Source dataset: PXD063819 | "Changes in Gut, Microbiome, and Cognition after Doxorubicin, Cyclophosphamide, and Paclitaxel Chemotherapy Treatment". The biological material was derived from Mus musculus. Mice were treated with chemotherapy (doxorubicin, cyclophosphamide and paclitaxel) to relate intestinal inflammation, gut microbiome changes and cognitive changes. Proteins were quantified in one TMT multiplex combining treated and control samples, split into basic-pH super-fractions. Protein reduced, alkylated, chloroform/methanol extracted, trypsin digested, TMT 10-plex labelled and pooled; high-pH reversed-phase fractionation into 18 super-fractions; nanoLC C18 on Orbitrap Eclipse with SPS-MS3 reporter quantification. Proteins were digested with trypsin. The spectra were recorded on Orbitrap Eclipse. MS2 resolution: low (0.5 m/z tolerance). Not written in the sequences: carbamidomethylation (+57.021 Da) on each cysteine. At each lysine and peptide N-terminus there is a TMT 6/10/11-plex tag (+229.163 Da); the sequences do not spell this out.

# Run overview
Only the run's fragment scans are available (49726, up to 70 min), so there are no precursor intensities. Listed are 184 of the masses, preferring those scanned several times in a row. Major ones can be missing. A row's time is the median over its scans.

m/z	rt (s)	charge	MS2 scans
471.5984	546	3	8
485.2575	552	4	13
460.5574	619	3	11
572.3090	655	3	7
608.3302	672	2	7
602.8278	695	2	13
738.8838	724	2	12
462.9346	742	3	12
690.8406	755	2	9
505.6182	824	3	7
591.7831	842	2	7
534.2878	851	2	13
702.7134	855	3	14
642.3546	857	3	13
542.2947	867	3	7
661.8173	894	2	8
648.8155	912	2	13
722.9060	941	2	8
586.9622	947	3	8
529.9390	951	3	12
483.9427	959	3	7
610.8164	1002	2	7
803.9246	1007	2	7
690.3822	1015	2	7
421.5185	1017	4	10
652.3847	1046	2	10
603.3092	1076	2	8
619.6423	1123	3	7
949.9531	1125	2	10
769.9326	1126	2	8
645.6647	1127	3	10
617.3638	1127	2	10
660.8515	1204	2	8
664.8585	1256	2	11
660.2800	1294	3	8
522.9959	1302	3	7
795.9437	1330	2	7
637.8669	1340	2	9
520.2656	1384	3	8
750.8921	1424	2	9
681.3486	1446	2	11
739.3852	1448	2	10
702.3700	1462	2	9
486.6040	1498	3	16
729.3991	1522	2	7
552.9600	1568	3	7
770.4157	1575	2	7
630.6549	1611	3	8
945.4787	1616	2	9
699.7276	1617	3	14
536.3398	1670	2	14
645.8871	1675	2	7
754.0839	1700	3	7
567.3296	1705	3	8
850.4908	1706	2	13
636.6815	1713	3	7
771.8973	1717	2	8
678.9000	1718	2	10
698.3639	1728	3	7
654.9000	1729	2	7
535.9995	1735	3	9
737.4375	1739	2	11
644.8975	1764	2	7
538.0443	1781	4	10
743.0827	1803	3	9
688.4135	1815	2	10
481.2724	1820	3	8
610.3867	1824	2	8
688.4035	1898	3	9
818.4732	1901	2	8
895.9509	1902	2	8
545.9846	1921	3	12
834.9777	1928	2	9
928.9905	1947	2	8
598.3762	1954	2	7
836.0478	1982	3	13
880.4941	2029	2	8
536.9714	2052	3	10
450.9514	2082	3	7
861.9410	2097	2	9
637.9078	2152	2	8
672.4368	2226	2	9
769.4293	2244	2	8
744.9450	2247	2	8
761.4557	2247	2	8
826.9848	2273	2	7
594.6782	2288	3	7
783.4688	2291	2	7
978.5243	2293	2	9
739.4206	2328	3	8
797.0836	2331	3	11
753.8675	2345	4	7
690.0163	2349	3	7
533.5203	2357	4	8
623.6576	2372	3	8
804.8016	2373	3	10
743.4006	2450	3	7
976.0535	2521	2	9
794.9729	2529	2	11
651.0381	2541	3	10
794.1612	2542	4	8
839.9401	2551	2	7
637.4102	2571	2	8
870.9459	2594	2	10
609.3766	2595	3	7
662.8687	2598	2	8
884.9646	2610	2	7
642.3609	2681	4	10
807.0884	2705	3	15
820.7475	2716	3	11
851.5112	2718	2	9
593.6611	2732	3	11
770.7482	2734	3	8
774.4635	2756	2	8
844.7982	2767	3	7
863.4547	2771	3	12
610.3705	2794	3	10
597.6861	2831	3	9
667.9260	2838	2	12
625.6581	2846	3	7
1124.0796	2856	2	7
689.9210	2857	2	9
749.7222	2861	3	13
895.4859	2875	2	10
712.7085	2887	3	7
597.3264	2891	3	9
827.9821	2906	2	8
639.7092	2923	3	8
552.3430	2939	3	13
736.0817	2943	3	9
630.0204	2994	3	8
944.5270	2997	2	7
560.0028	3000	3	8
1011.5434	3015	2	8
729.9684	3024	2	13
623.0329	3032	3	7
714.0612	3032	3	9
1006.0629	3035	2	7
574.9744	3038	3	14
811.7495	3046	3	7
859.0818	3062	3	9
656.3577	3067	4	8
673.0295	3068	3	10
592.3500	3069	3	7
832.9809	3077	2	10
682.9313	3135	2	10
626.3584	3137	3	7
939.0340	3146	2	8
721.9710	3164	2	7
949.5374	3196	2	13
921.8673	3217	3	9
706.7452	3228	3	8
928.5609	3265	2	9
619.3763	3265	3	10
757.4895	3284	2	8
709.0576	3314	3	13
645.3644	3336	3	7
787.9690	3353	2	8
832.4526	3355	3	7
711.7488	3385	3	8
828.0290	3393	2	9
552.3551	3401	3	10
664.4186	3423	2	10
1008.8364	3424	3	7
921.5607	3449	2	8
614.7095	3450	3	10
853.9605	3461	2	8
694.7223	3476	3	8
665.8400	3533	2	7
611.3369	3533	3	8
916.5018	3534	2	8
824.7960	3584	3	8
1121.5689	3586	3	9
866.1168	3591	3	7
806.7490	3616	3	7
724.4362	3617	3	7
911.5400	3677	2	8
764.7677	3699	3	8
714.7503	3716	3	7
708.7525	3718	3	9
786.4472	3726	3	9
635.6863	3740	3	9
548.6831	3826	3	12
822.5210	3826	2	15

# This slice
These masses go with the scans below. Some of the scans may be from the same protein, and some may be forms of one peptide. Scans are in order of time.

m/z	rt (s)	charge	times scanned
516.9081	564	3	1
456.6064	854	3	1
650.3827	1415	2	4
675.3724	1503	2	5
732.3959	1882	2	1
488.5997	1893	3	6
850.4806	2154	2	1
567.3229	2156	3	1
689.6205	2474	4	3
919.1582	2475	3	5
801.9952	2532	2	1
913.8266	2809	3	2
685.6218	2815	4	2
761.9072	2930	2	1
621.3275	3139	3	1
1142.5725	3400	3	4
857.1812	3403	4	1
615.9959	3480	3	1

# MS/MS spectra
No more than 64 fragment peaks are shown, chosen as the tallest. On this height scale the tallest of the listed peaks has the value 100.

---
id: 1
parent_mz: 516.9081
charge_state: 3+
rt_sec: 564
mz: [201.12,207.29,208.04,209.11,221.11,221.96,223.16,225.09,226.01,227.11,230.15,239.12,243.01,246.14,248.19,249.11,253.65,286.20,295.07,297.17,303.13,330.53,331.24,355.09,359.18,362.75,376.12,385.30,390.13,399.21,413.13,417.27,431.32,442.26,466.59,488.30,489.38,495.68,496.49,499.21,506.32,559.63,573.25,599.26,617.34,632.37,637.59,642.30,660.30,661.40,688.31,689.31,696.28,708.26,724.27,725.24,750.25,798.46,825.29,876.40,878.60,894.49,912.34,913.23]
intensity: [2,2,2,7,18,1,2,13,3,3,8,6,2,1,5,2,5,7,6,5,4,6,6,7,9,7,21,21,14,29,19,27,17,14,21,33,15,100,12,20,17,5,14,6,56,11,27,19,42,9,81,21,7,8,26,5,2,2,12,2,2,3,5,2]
Fragment matches: y2 at 303.13; y4 at 488.30; y5 at 617.34; y6 at 688.31; y7 at 825.29; y8 at 912.34; b1 at 359.18; b2 at 506.32; b4 at 724.27; b6^2+ at 466.59; y2-NH3 at 286.20; y8-H2O at 894.49; a1 at 331.24; y7^2+ or y3-H2O at 413.13; y3 or b5^2+ at 431.32; y6 isotope at 689.31; b4 isotope at 725.24; y8 isotope at 913.23
Suggested sequence: EM[+15.9949]MSHAEGQQR (fairly confident)
Protein: Oxysterol-binding protein-related protein 11 (Osbpl11, Q8CI95)

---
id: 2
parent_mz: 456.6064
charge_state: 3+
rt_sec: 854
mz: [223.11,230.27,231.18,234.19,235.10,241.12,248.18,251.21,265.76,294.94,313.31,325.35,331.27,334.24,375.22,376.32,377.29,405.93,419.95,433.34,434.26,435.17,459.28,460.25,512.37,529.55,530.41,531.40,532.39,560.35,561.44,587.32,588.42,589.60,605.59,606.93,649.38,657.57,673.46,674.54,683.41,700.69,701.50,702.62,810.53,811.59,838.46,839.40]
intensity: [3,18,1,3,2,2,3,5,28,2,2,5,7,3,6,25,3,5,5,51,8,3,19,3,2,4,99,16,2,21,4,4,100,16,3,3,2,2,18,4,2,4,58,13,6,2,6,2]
Fragment matches: y1 at 376.32; y2 at 433.34; y3 at 530.41; y3^2+ at 265.76; y4^2+ at 334.24; b1 at 331.27; b2 at 459.28; b2^2+ at 230.27; b3 at 588.42; b4 at 701.50; b5 at 838.46; b5^2+ at 419.95; b4-H2O at 683.41; a3 at 560.35; a4 at 673.46; y1 isotope at 377.29; y2 isotope at 434.26; b2 isotope at 460.25; y3 isotope at 531.40; b3 isotope at 589.60; b4 isotope at 702.62; b5 isotope at 839.40
Suggested sequence: TQELHPGK (confident)
Protein: Sterol O-acyltransferase 2 (Soat2, O88908)

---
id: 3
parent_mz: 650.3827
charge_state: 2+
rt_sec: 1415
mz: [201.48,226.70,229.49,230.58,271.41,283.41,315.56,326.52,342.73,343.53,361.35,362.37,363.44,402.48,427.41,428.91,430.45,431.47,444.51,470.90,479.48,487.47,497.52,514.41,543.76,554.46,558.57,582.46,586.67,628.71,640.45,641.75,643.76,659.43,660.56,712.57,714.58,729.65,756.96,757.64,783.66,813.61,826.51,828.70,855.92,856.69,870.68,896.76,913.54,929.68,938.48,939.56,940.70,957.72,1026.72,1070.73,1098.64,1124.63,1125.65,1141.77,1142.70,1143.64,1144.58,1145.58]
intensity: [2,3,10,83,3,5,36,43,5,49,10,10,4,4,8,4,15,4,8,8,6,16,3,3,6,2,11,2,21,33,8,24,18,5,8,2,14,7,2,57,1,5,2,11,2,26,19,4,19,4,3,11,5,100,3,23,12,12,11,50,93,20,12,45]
Fragment matches: y4 at 444.51; y7 at 714.58; y8 at 813.61; y9 at 870.68; y10 at 957.72; y10^2+ at 479.48; b2 at 430.45; b3 at 487.47; b4 at 586.67; b6 at 757.64; b7 at 856.69; y4-NH3 at 427.41; y6-NH3 at 640.45; a1 at 315.56; a2 at 402.48; a4 at 558.57; a6 at 729.65; a7 at 828.70; a8 at 929.68; a9 at 1026.72; b1 or y3 at 343.53; p-H2O^2+ at 641.75; b2 isotope at 431.47
Suggested sequence: ISGVGNVTPAR (confident)
Protein: Chymopasin (Ctrl, Q9ER05)

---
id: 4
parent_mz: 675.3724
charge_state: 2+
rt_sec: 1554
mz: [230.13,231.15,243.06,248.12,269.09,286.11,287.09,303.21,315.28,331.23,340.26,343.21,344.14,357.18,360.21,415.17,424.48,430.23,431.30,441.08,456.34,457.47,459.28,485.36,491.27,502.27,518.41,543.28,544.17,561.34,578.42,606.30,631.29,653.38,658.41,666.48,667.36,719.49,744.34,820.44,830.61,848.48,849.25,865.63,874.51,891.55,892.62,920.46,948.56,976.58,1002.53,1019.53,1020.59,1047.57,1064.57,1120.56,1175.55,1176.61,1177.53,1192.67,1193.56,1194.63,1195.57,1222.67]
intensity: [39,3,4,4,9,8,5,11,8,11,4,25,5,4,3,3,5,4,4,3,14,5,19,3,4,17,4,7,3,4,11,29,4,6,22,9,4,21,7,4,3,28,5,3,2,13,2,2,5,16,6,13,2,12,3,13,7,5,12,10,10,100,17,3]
Fragment matches: y4 at 502.27; y5 at 631.29; y6 at 744.34; y7 at 891.55; y8 at 1019.53; b1 at 331.23; b2 at 459.28; b3 at 606.30; b4 at 719.49; b5 at 848.48; b6 at 976.58; b7 at 1047.57; b8 at 1175.55; y2-NH3 at 286.11; y3-NH3 at 357.18; y7-NH3 at 874.51; y8-NH3 at 1002.53; b5-H2O at 830.61; a2 at 431.30; a3 at 578.42; a5 at 820.44; a6 at 948.56; y2 or a1 at 303.21; p-H2O^2+ at 666.48; y7 isotope at 892.62; y8 isotope at 1020.59; b8 isotope at 1176.61
Suggested sequence: TQFLEQAQR (confident)
Protein: Sterol O-acyltransferase 2 (Soat2, O88908)

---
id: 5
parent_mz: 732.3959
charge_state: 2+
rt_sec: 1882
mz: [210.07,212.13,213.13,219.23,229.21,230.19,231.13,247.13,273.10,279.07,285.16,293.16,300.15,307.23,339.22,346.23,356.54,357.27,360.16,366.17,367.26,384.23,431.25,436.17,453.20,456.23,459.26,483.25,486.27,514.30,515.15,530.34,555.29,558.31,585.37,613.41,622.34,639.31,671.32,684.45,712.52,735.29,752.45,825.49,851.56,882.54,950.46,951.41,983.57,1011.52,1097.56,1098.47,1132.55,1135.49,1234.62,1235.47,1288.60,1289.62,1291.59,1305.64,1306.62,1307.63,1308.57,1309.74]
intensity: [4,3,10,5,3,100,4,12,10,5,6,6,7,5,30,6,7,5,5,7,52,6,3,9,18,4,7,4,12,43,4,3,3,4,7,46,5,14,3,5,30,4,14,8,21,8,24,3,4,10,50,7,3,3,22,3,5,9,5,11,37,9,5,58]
Fragment matches: y3 at 453.20; y5 at 639.31; y6 at 752.45; y7 at 851.56; y8 at 950.46; y9 at 1097.56; b1 at 367.26; b2 at 514.30; b3 at 613.41; b4 at 712.52; b5 at 825.49; b6 at 882.54; b7 at 1011.52; b9 at 1289.62; y2-NH3 at 273.10; y3-NH3 at 436.17; y5-NH3 at 622.34; y6-NH3 at 735.29; a1 at 339.22; a2 at 486.27; a3 at 585.37; a4 at 684.45; a7 at 983.57; b2 isotope at 515.15; y8 isotope at 951.41; y9 isotope at 1098.47
Suggested sequence: HFVVLGEYDR (confident)
Protein: Chymopasin (Ctrl, Q9ER05)

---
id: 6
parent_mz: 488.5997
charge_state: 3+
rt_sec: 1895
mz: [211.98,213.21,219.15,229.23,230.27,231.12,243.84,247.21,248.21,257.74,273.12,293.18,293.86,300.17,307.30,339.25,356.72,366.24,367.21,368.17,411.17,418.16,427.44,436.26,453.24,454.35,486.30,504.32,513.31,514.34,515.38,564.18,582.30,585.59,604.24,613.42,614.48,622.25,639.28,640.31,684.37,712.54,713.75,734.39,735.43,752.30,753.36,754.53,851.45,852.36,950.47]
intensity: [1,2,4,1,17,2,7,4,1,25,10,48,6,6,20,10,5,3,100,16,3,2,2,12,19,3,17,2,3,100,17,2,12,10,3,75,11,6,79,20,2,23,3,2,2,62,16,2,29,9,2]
The same neutral mass as scan 5, in a different charge state and at about the same time. Recurring here: that scan's b2, b3, b4, y3, y5, y6, y7 and y8.
Fragment matches: y3 at 453.24; y4 at 582.30; y5 at 639.28; y6 at 752.30; y7 at 851.45; y8 at 950.47; b1 at 367.21; b2 at 514.34; b2^2+ at 257.74; b3 at 613.42; b3^2+ at 307.30; b4 at 712.54; b4^2+ at 356.72; y2-NH3 at 273.12; y3-NH3 at 436.26; y4-H2O at 564.18; y5-NH3 at 622.25; a1 at 339.25; a2 at 486.30; b1 isotope at 368.17; y3 isotope at 454.35; b2 isotope at 515.38; b3 isotope at 614.48; y5 isotope at 640.31; y6 isotope at 753.36; y7 isotope at 852.36
Suggested sequence: HFVVLGEYDR (confident)
Protein: Chymopasin (Ctrl, Q9ER05)

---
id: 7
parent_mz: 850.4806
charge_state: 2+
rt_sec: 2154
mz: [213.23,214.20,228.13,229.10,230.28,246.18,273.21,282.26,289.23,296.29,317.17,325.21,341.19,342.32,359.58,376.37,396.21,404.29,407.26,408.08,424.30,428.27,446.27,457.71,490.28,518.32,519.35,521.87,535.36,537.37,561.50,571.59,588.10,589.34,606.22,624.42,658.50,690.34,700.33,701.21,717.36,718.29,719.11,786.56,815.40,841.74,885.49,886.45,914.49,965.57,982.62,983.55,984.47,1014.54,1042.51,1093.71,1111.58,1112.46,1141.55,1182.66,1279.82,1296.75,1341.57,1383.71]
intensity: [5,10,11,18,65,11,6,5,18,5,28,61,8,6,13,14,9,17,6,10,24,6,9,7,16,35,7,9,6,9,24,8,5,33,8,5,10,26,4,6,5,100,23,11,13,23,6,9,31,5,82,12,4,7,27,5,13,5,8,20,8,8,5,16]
Fragment matches: y2 at 246.18; y4 at 446.27; y6 at 658.50; y7 at 786.56; y8 at 885.49; y9 at 982.62; y10 at 1111.58; y11 at 1182.66; y12 at 1296.75; y13 at 1383.71; b1 at 317.17; b2 at 404.29; b3 at 518.32; b4 at 589.34; b5 at 718.29; b6 at 815.40; b7 at 914.49; b8 at 1042.51; b9 at 1141.55; b11 at 1341.57; y2-H2O at 228.13; y2-NH3 at 229.10; y3-H2O at 341.19; y4-H2O at 428.27; y9-NH3 at 965.57; y10-H2O at 1093.71; y12-NH3 at 1279.82; b5-H2O at 700.33; b5-NH3 at 701.21; a1 at 289.23; a2 at 376.37; a3 at 490.28; a5 at 690.34; a7 at 886.45; a8 at 1014.54; p-H2O^2+ at 841.74; b3 isotope at 519.35; b5 isotope at 719.11; y9 isotope at 983.55; y10 isotope at 1112.46
Suggested sequence: SSNAEPVQVLSIAR (confident)
Protein: Chymopasin (Ctrl, Q9ER05)

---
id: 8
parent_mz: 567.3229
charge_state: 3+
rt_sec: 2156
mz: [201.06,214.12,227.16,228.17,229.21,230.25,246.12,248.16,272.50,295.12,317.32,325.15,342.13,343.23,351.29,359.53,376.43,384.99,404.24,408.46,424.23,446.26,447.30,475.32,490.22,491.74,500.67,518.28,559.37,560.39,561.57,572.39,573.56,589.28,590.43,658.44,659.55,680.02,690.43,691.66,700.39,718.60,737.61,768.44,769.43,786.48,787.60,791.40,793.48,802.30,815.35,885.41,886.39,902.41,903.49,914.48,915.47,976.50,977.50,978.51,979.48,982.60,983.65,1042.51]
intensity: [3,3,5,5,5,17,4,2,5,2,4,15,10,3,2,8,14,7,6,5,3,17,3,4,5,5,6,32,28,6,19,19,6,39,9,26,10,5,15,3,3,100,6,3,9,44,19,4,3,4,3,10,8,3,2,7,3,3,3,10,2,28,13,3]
The same neutral mass as scan 7, at another charge and at about the same time. The peaks in common include scan 7's b7, b8, y2, y4, y6, y7, y8 and y9.
Fragment matches: y2 at 246.12; y4 at 446.26; y5 at 559.37; y6 at 658.44; y7 at 786.48; y8 at 885.41; y9 at 982.60; y9^2+ at 491.74; b1 at 317.32; b2 at 404.24; b3 at 518.28; b4 at 589.28; b6 at 815.35; b7 at 914.48; b8 at 1042.51; y2-H2O at 228.17; y3-NH3 at 342.13; y7-H2O at 768.44; y7-NH3 at 769.43; b4-NH3 at 572.39; b5-H2O at 700.39; a3 at 490.22; a5 at 690.43; p-H2O^3+ at 561.57; y4 isotope at 447.30; y5 isotope at 560.39; b4-NH3 isotope at 573.56; b4 isotope at 590.43; y6 isotope at 659.55; y7 isotope at 787.60; b7 isotope at 915.47; y9 isotope at 983.65
Suggested sequence: SSNAEPVQVLSIAR (confident)
Protein: Chymopasin (Ctrl, Q9ER05)

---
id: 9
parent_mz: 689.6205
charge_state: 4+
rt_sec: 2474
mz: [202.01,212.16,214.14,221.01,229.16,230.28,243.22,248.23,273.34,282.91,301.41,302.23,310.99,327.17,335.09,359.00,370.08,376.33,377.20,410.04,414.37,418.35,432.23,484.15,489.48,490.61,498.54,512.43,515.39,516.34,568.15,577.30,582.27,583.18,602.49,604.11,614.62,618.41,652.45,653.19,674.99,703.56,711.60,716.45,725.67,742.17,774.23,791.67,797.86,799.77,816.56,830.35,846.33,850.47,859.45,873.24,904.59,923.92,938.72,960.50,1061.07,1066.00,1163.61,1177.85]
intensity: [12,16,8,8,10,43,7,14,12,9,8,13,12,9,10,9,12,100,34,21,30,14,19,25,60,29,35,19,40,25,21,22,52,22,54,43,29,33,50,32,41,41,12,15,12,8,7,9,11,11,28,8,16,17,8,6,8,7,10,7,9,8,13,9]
Fragment matches: y1 at 376.33; y2 at 489.48; y3 at 602.49; y4 at 703.56; y5 at 816.56; b2 at 414.37; b3 at 515.39; b4 at 652.45; b6^2+ at 432.23; b8 at 1163.61; b8^2+ at 582.27; b10^2+ at 674.99; b11^2+ at 725.67; b11-H2O^2+ at 716.45; a1 at 273.34; y1 isotope at 377.20
Suggested sequence: AITHPNWNANTM[+15.9949]NNDLTLLK (confident)
Protein: Chymopasin (Ctrl, Q9ER05)

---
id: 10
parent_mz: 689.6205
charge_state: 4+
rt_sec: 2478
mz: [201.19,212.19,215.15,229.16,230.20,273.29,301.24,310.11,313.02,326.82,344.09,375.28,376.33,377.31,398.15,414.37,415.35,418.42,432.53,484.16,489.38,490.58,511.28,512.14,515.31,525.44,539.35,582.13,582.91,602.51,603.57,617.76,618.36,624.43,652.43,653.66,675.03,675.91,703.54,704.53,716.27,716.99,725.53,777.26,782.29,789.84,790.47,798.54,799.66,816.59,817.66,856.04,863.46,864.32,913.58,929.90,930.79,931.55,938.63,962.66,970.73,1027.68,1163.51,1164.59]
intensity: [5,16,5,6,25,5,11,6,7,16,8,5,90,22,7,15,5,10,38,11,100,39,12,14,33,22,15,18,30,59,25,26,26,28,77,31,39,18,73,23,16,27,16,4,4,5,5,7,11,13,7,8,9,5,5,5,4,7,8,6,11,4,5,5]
The same precursor as scan 9 and at about the same time. The peaks in common include that scan's b8, b10^2+, b11^2+, y1, y2, y3, y4 and y5.
Fragment matches: y1 at 376.33; y2 at 489.38; y3 at 602.51; y4 at 703.54; y5 at 816.59; y6 at 931.55; b1 at 301.24; b2 at 414.37; b3 at 515.31; b4 at 652.43; b4^2+ at 326.82; b5^2+ at 375.28; b6 at 863.46; b6^2+ at 432.53; b7^2+ at 525.44; b8 at 1163.51; b9^2+ at 617.76; b10^2+ at 675.03; b11^2+ at 725.53; b13^2+ at 856.04; b15^2+ at 970.73; y5-H2O at 798.54; y7-H2O at 1027.68; a1 at 273.29; a4 at 624.43; y1 isotope at 377.31; b2 isotope at 415.35; y3 isotope at 603.57; y5 isotope at 817.66; b6 isotope at 864.32
Suggested sequence: AITHPNWNANTM[+15.9949]NNDLTLLK (confident)
Protein: Chymopasin (Ctrl, Q9ER05)

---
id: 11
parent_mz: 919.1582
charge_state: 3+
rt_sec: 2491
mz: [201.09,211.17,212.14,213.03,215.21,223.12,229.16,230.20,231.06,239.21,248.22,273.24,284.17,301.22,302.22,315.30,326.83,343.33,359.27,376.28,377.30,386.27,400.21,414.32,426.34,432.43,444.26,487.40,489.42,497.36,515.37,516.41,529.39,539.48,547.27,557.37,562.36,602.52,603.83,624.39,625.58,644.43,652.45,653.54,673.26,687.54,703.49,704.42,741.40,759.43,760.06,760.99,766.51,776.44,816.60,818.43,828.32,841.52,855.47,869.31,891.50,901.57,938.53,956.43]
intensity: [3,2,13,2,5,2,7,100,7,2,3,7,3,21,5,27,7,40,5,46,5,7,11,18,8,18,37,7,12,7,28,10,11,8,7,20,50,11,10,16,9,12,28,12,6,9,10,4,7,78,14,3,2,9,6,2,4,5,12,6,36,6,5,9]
The same neutral mass as scan 9, at another charge and at about the same time. Shared peaks include that scan's b3, b4, b6^2+, y1, y2, y3, y4 and y5.
Fragment matches: y1 at 376.28; y2 at 489.42; y3 at 602.52; y4 at 703.49; y5 at 816.60; b1 at 301.22; b2 at 414.32; b3 at 515.37; b4 at 652.45; b4^2+ at 326.83; b6^2+ at 432.43; y1-NH3 at 359.27; b3-H2O at 497.36; a1 at 273.24; a2 at 386.27; a3 at 487.40; a4 at 624.39; y1 isotope at 377.30; b3 isotope at 516.41; b4 isotope at 653.54
Suggested sequence: AITHPNWNANTM[+15.9949]NNDLTLLK (confident)
Protein: Chymopasin (Ctrl, Q9ER05)

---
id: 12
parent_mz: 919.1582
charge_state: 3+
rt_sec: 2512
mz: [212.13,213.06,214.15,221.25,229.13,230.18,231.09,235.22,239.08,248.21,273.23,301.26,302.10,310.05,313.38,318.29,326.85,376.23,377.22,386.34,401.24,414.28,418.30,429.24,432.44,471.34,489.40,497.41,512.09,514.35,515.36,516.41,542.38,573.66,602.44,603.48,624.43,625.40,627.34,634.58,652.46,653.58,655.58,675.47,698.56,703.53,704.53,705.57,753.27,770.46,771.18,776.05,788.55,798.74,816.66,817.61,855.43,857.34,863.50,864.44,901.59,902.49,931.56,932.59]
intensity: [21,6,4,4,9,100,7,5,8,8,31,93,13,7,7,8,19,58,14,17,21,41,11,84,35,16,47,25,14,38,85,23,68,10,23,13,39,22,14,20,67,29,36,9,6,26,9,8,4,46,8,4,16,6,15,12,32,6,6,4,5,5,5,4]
Same precursor as scan 11 and at about the same time. Recurring here: scan 11's b4, b4^2+, b6^2+, y1, y2, y3, y4 and y5.
Fragment matches: y1 at 376.23; y2 at 489.40; y3 at 602.44; y4 at 703.53; y5 at 816.66; y6 at 931.56; b1 at 301.26; b2 at 414.28; b3 at 515.36; b4 at 652.46; b4^2+ at 326.85; b6 at 863.50; b6^2+ at 432.44; y2-H2O at 471.34; b3-H2O at 497.41; a1 at 273.23; a2 at 386.34; y1 isotope at 377.22; b3 isotope at 516.41; b4 isotope at 653.58; b6 isotope at 864.44
Suggested sequence: AITHPNWNANTM[+15.9949]NNDLTLLK (confident)
Protein: Chymopasin (Ctrl, Q9ER05)

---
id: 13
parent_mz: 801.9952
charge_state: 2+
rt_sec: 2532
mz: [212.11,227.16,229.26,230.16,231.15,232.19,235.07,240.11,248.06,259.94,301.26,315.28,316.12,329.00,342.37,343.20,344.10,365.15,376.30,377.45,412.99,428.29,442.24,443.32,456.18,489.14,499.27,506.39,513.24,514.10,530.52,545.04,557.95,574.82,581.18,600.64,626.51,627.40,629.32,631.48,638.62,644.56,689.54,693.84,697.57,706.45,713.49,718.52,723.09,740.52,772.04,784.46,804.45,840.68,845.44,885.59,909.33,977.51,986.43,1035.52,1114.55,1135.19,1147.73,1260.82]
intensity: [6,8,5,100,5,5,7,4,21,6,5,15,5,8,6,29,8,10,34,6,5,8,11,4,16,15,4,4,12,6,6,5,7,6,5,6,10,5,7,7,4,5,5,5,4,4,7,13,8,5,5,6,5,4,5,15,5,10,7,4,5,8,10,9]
Fragment matches: y1 at 376.30; y4 at 718.52; y7 at 977.51; y9 at 1147.73; y10 at 1260.82; b1 at 343.20; b2 at 456.18; b3 at 513.24; b4 at 626.51; b5 at 713.49; b7 at 885.59; b8 at 986.43; b9 at 1114.55; a1 at 315.28; a2 at 428.29; y2 or y7^2+ at 489.14; y1 isotope at 377.45; b3 isotope at 514.10; b4 isotope at 627.40
Suggested sequence: IIGLSGDTQLK (confident)
Protein: Interferon-induced helicase C domain-containing protein 1 (Ifih1, Q8R5F7)

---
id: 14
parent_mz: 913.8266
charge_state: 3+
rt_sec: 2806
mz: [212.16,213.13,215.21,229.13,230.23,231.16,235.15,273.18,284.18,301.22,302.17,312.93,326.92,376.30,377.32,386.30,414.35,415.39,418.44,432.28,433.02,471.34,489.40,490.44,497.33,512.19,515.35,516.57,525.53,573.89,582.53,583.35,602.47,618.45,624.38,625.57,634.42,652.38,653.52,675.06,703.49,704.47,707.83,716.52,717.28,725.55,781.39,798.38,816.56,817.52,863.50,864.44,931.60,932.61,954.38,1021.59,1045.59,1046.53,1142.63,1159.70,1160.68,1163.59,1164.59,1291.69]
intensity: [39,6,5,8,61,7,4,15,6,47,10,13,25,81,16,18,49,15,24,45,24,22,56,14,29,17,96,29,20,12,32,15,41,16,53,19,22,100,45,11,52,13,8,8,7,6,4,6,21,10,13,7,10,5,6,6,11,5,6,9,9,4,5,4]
Relative to scan 11, this peptide measures about 15.99 Da lighter. The peaks in common include scan 11's b4, b4^2+, b6^2+, y1, y2, y3, y4 and y5.
Fragment matches: y1 at 376.30; y2 at 489.40; y3 at 602.47; y4 at 703.49; y5 at 816.56; y6 at 931.60; y7 at 1045.59; y8 at 1159.70; b1 at 301.22; b2 at 414.35; b3 at 515.35; b4 at 652.38; b4^2+ at 326.92; b6 at 863.50; b6^2+ at 432.28; b7^2+ at 525.53; b8^2+ at 582.53; b10^2+ at 675.06; b11^2+ at 725.55; y2-H2O at 471.34; y8-NH3 at 1142.63; b3-H2O at 497.33; b4-H2O at 634.42; b11-H2O^2+ at 716.52; a1 at 273.18; a2 at 386.30; a4 at 624.38; a7 at 1021.59; y1 isotope at 377.32; b2 isotope at 415.39; y2 isotope at 490.44; b4 isotope at 653.52; y4 isotope at 704.47; y5 isotope at 817.52; b6 isotope at 864.44; y6 isotope at 932.61; y7 isotope at 1046.53
Suggested sequence: AITHPNWNANTMNNDLTLLK (confident)
Protein: Chymopasin (Ctrl, Q9ER05)

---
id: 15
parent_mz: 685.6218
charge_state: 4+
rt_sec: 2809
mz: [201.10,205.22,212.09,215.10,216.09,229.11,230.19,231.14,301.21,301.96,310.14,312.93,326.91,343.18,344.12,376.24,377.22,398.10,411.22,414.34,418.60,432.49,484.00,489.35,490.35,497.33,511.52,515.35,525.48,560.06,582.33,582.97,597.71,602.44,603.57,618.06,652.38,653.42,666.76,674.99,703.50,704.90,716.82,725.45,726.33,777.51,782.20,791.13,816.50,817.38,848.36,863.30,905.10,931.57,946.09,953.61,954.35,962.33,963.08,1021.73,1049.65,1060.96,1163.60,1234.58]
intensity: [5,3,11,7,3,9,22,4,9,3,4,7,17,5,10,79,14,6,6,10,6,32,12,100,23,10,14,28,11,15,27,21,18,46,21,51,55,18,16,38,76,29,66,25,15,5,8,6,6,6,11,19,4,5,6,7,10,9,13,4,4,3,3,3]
Same neutral mass as scan 14, in a different charge state and at about the same time. The peaks in common include scan 14's b10^2+, b11^2+, y1, y2, y3, y4, y5 and y6.
Fragment matches: y1 at 376.24; y2 at 489.35; y3 at 602.44; y4 at 703.50; y5 at 816.50; y6 at 931.57; b1 at 301.21; b2 at 414.34; b3 at 515.35; b4 at 652.38; b4^2+ at 326.91; b6^2+ at 432.49; b7 at 1049.65; b7^2+ at 525.48; b8^2+ at 582.33; b9 at 1234.58; b9^2+ at 618.06; b10^2+ at 674.99; b11^2+ at 725.45; b12^2+ at 791.13; b13^2+ at 848.36; b14^2+ at 905.10; b15^2+ at 962.33; b3-H2O at 497.33; b15-H2O^2+ at 953.61; b11-H2O^2+ or b11-NH3^2+ at 716.82; y1 isotope at 377.22; y2 isotope at 490.35; y3 isotope at 603.57; b4 isotope at 653.42
Suggested sequence: AITHPNWNANTMNNDLTLLK (confident)
Protein: Chymopasin (Ctrl, Q9ER05)

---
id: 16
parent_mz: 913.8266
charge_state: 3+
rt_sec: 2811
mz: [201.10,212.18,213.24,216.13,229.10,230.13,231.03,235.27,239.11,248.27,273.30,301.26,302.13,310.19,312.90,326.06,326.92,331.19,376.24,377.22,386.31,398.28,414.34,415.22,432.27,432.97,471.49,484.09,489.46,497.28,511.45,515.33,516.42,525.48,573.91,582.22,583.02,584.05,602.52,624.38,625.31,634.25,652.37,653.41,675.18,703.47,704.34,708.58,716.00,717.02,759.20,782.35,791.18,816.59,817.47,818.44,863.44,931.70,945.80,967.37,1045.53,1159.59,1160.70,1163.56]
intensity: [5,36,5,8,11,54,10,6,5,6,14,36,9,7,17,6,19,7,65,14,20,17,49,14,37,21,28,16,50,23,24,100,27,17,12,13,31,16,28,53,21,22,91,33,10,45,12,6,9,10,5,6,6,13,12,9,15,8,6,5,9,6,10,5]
The same precursor as scan 14 and at about the same time. The peaks in common include that scan's y1, y2, y3, y4, y5, y6, y7 and y8.
Fragment matches: y1 at 376.24; y2 at 489.46; y3 at 602.52; y4 at 703.47; y5 at 816.59; y6 at 931.70; y7 at 1045.53; y8 at 1159.59; b1 at 301.26; b2 at 414.34; b3 at 515.33; b4 at 652.37; b4^2+ at 326.92; b6 at 863.44; b6^2+ at 432.27; b7^2+ at 525.48; b10^2+ at 675.18; b12^2+ at 791.18; b3-H2O at 497.28; a1 at 273.30; a2 at 386.31; a4 at 624.38; y1 isotope at 377.22; b2 isotope at 415.22; b3 isotope at 516.42; b4 isotope at 653.41; y4 isotope at 704.34
Suggested sequence: AITHPNWNANTMNNDLTLLK (confident)
Protein: Chymopasin (Ctrl, Q9ER05)

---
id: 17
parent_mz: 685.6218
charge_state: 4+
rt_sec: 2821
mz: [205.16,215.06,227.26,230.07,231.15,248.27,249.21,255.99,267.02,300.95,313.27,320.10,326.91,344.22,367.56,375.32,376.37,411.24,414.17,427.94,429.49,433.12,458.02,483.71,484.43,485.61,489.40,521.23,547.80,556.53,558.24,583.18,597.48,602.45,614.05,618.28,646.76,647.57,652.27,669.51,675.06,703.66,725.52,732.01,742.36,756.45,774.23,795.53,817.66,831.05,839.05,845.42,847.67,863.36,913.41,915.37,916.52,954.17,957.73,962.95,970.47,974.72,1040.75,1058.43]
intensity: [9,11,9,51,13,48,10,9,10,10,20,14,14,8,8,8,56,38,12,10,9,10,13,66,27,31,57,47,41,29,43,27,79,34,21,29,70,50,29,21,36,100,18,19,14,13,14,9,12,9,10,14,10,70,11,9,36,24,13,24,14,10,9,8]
Same precursor as scan 15 and at about the same time. The peaks in common include that scan's b4, b4^2+, b10^2+, b11^2+, y1, y2, y3 and y4.
Fragment matches: y1 at 376.37; y2 at 489.40; y3 at 602.45; y4 at 703.66; b2 at 414.17; b4 at 652.27; b4^2+ at 326.91; b5^2+ at 375.32; b6 at 863.36; b10^2+ at 675.06; b11^2+ at 725.52; b13-H2O^2+ at 839.05
Suggested sequence: AITHPNWNANTMNNDLTLLK (confident)
Protein: Chymopasin (Ctrl, Q9ER05)

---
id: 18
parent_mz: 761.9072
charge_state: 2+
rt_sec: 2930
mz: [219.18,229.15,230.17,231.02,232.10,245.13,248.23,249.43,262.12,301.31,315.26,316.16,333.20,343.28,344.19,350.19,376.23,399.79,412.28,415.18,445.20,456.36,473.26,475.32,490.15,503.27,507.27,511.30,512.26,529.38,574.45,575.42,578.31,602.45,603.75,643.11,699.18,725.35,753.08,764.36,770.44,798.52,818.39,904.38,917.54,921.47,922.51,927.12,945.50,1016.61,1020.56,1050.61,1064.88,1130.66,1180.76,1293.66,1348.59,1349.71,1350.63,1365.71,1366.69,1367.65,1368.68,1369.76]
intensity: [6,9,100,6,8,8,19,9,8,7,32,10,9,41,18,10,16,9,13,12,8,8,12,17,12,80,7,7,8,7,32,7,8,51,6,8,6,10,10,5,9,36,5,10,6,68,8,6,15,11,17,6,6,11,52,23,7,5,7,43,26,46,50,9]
Fragment matches: y2 at 262.12; y4 at 507.27; y5 at 578.31; y6 at 725.35; y8 at 921.47; y9 at 1020.56; y10 at 1180.76; b1 at 343.28; b2 at 503.27; b3 at 602.45; b5 at 798.52; b6 at 945.50; b7 at 1016.61; b8 at 1130.66; b10 at 1348.59; y2-NH3 at 245.13; y3-NH3 at 376.23; y4-NH3 at 490.15; y8-NH3 at 904.38; a1 at 315.26; a2 at 475.32; a3 at 574.45; a6 at 917.54; p-H2O^2+ at 753.08; y8 isotope at 922.51; b10 isotope at 1349.71
Suggested sequence: LCVPVFANMSR (confident)
Protein: Sterol O-acyltransferase 2 (Soat2, O88908)

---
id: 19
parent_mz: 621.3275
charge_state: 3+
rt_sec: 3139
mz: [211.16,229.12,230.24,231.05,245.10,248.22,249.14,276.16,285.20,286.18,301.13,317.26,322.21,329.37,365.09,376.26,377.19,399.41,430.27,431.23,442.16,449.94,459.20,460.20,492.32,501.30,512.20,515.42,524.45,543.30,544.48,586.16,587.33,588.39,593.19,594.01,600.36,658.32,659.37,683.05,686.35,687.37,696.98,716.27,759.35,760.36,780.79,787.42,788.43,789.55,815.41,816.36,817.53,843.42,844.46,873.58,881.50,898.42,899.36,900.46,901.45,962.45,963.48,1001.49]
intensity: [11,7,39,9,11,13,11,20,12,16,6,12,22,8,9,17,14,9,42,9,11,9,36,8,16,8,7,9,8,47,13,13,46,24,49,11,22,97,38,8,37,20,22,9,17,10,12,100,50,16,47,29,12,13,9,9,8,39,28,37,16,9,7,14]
Fragment matches: y2 at 322.21; y3 at 459.20; y3^2+ at 230.24; y4 at 587.33; y5 at 686.35; y6 at 815.41; y7 at 962.45; b1 at 317.26; b2 at 430.27; b3 at 543.30; b4 at 658.32; b5 at 787.42; b6 at 900.46; b7^2+ at 524.45; b7-H2O^2+ or a3 at 515.42; b2 isotope at 431.23; y3 isotope at 460.20; b3 isotope at 544.48; y4 isotope at 588.39; b4 isotope at 659.37; y5 isotope at 687.37; b5 isotope at 788.43; y6 isotope at 816.36; b6 isotope at 901.45; y7 isotope at 963.48
Suggested sequence: SLIDELM[+15.9949]EVQHFR (confident)
Protein: Sterol O-acyltransferase 2 (Soat2, O88908)

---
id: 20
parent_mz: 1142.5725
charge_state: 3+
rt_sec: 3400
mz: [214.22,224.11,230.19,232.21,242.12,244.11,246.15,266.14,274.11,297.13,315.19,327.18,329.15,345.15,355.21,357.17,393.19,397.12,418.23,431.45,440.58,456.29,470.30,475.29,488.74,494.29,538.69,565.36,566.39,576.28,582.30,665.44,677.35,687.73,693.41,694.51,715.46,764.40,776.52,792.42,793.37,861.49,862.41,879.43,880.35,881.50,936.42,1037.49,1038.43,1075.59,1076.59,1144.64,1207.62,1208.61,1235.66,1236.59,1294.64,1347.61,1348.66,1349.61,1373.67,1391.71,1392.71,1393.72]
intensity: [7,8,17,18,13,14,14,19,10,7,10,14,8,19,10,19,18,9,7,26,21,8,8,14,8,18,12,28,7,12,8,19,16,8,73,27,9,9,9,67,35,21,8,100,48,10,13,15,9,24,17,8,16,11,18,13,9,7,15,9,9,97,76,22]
Fragment matches: y2 at 232.21; y3 at 418.23; y4 at 475.29; y5 at 576.28; y6 at 677.35; y7 at 776.52; y8 at 936.42; y9 at 1037.49; y11 at 1207.62; y12 at 1294.64; y13 at 1391.71; b1 at 393.19; b2 at 494.29; b3 at 565.36; b4 at 693.41; b5 at 792.42; b6 at 879.43; b8 at 1075.59; b9 at 1235.66; b10 at 1348.66; y2-H2O at 214.22; y13-H2O at 1373.67; a4 at 665.44; b6-H2O or b14^2+ at 861.49; b3 isotope at 566.39; b4 isotope at 694.51; b5 isotope at 793.37; b6 isotope at 880.35; y9 isotope at 1038.43; b8 isotope at 1076.59; y11 isotope at 1208.61; b9 isotope at 1236.59; b10 isotope at 1349.61; y13 isotope at 1392.71
Suggested sequence: YTAQVSPVCLASTNEALPSGLTCVTTGWGR (confident)
Protein: Chymopasin (Ctrl, Q9ER05)

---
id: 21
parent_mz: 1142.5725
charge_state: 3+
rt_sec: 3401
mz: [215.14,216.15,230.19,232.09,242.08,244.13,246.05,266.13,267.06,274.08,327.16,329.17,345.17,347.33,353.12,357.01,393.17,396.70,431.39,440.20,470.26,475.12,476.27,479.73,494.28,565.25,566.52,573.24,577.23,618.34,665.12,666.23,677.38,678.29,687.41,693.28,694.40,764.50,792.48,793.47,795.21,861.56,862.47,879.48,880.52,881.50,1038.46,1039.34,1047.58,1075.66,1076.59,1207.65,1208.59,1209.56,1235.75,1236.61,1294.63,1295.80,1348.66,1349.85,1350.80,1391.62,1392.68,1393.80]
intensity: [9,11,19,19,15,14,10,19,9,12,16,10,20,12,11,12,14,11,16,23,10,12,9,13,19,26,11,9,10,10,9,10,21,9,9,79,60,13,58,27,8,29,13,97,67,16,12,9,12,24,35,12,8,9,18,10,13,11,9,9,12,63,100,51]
Same precursor as scan 20 and at about the same time. The peaks in common include scan 20's b9, b10, y2, y4, y6, y11, y12 and y13.
Fragment matches: y2 at 232.09; y4 at 475.12; y6 at 677.38; y11 at 1207.65; y12 at 1294.63; y13 at 1391.62; b1 at 393.17; b2 at 494.28; b3 at 565.25; b4 at 693.28; b5 at 792.48; b6 at 879.48; b8 at 1075.66; b9 at 1235.75; b10 at 1348.66; y2-NH3 at 215.14; a8 at 1047.58; b6-H2O or b14^2+ at 861.56; y6 isotope at 678.29; b5 isotope at 793.47; b6 isotope at 880.52; y11 isotope at 1208.59; b9 isotope at 1236.61; y12 isotope at 1295.80; b10 isotope at 1349.85
Suggested sequence: YTAQVSPVCLASTNEALPSGLTCVTTGWGR (confident)
Protein: Chymopasin (Ctrl, Q9ER05)

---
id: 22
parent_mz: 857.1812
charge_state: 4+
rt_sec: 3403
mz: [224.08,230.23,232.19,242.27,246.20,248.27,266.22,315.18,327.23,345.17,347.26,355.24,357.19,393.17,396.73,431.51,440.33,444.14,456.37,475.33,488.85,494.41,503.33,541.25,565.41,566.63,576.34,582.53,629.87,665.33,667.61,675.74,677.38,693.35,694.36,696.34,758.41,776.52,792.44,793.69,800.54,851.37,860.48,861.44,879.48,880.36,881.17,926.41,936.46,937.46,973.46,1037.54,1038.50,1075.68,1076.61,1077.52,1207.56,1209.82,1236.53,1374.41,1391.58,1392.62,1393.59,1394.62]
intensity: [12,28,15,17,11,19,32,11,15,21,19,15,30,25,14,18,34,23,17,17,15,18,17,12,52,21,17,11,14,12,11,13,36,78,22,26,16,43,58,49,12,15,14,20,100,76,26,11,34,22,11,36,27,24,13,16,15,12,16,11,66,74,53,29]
Same neutral mass as scan 20, at another charge and at about the same time. Shared peaks include that scan's y4, y5, y6, y7, y8, y9, y11 and y13.
Fragment matches: y2 at 232.19; y4 at 475.33; y5 at 576.34; y6 at 677.38; y7 at 776.52; y8 at 936.46; y9 at 1037.54; y11 at 1207.56; y13 at 1391.58; y13^2+ at 696.34; b1 at 393.17; b2 at 494.41; b3 at 565.41; b4 at 693.35; b5 at 792.44; b6 at 879.48; b6^2+ at 440.33; b8 at 1075.68; b15^2+ at 926.41; y7-H2O at 758.41; b6-H2O or b14^2+ at 861.44; b4 isotope at 694.36; y8 isotope at 937.46; y9 isotope at 1038.50; b8 isotope at 1076.61
Suggested sequence: YTAQVSPVCLASTNEALPSGLTCVTTGWGR (confident)
Protein: Chymopasin (Ctrl, Q9ER05)

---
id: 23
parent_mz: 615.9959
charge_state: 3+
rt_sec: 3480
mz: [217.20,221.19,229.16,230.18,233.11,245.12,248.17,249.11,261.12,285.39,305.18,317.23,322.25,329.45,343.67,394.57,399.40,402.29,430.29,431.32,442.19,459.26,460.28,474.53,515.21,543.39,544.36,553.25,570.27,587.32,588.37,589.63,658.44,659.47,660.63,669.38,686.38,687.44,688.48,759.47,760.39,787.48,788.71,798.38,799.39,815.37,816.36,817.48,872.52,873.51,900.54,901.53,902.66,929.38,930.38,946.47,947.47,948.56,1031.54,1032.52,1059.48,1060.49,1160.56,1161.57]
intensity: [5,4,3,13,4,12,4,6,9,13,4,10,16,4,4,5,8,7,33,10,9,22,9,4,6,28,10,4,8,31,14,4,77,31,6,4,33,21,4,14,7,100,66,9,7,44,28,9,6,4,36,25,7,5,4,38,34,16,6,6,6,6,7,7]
Against scan 19, this peptide measures about 15.99 Da lighter. Recurring here: scan 19's b5, b6, y2, y3, y3^2+, y4, y5 and y6. Shifted by that mass: scan 19's y7 to 946.47.
Fragment matches: y2 at 322.25; y3 at 459.26; y3^2+ at 230.18; y4 at 587.32; y5 at 686.38; y5^2+ at 343.67; y6 at 815.37; y7 at 946.47; y8 at 1059.48; b1 at 317.23; b2 at 430.29; b3 at 543.39; b4 at 658.44; b5 at 787.48; b6 at 900.54; b7 at 1031.54; b8 at 1160.56; y2-NH3 at 305.18; y3-NH3 at 442.19; y4-NH3 at 570.27; y5-NH3 at 669.38; y6-NH3 at 798.38; a2 at 402.29; a5 at 759.47; b2 isotope at 431.32; y3 isotope at 460.28; b3 isotope at 544.36; y4 isotope at 588.37; b4 isotope at 659.47; y6 isotope at 816.36; b6 isotope at 901.53
Suggested sequence: SLIDELMEVQHFR (confident)
Protein: Sterol O-acyltransferase 2 (Soat2, O88908)

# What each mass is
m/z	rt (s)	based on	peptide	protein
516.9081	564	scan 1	EM[+15.9949]MSHAEGQQR	Osbpl11
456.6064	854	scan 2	TQELHPGK	Soat2
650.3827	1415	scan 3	ISGVGNVTPAR	Ctrl
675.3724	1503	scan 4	TQFLEQAQR	Soat2
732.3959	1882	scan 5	HFVVLGEYDR	Ctrl
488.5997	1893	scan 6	HFVVLGEYDR	Ctrl
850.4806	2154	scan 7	SSNAEPVQVLSIAR	Ctrl
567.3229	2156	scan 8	SSNAEPVQVLSIAR	Ctrl
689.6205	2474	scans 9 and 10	AITHPNWNANTM[+15.9949]NNDLTLLK	Ctrl
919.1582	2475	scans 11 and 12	AITHPNWNANTM[+15.9949]NNDLTLLK	Ctrl
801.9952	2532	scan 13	IIGLSGDTQLK	Ifih1
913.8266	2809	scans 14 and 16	AITHPNWNANTMNNDLTLLK	Ctrl
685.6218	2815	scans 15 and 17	AITHPNWNANTMNNDLTLLK	Ctrl
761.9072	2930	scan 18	LCVPVFANMSR	Soat2
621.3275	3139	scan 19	SLIDELM[+15.9949]EVQHFR	Soat2
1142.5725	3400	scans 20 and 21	YTAQVSPVCLASTNEALPSGLTCVTTGWGR	Ctrl
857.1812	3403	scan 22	YTAQVSPVCLASTNEALPSGLTCVTTGWGR	Ctrl
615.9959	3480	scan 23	SLIDELMEVQHFR	Soat2

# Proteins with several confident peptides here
- Scans 2, 4, 18, 19 and 23: 4 peptides of Sterol O-acyltransferase 2 (Soat2, O88908). These scans cover residues 49-57, 92-99, 108-120 and 321-331 of its 525 residues.
- Scans 3, 5, 6, 7, 8, 9, 10, 11, 12, 14, 15, 16, 17, 20, 21 and 22: 5 peptides of Chymopasin (Ctrl, Q9ER05). These scans cover residues 83-126 and 133-173 of its 264 residues.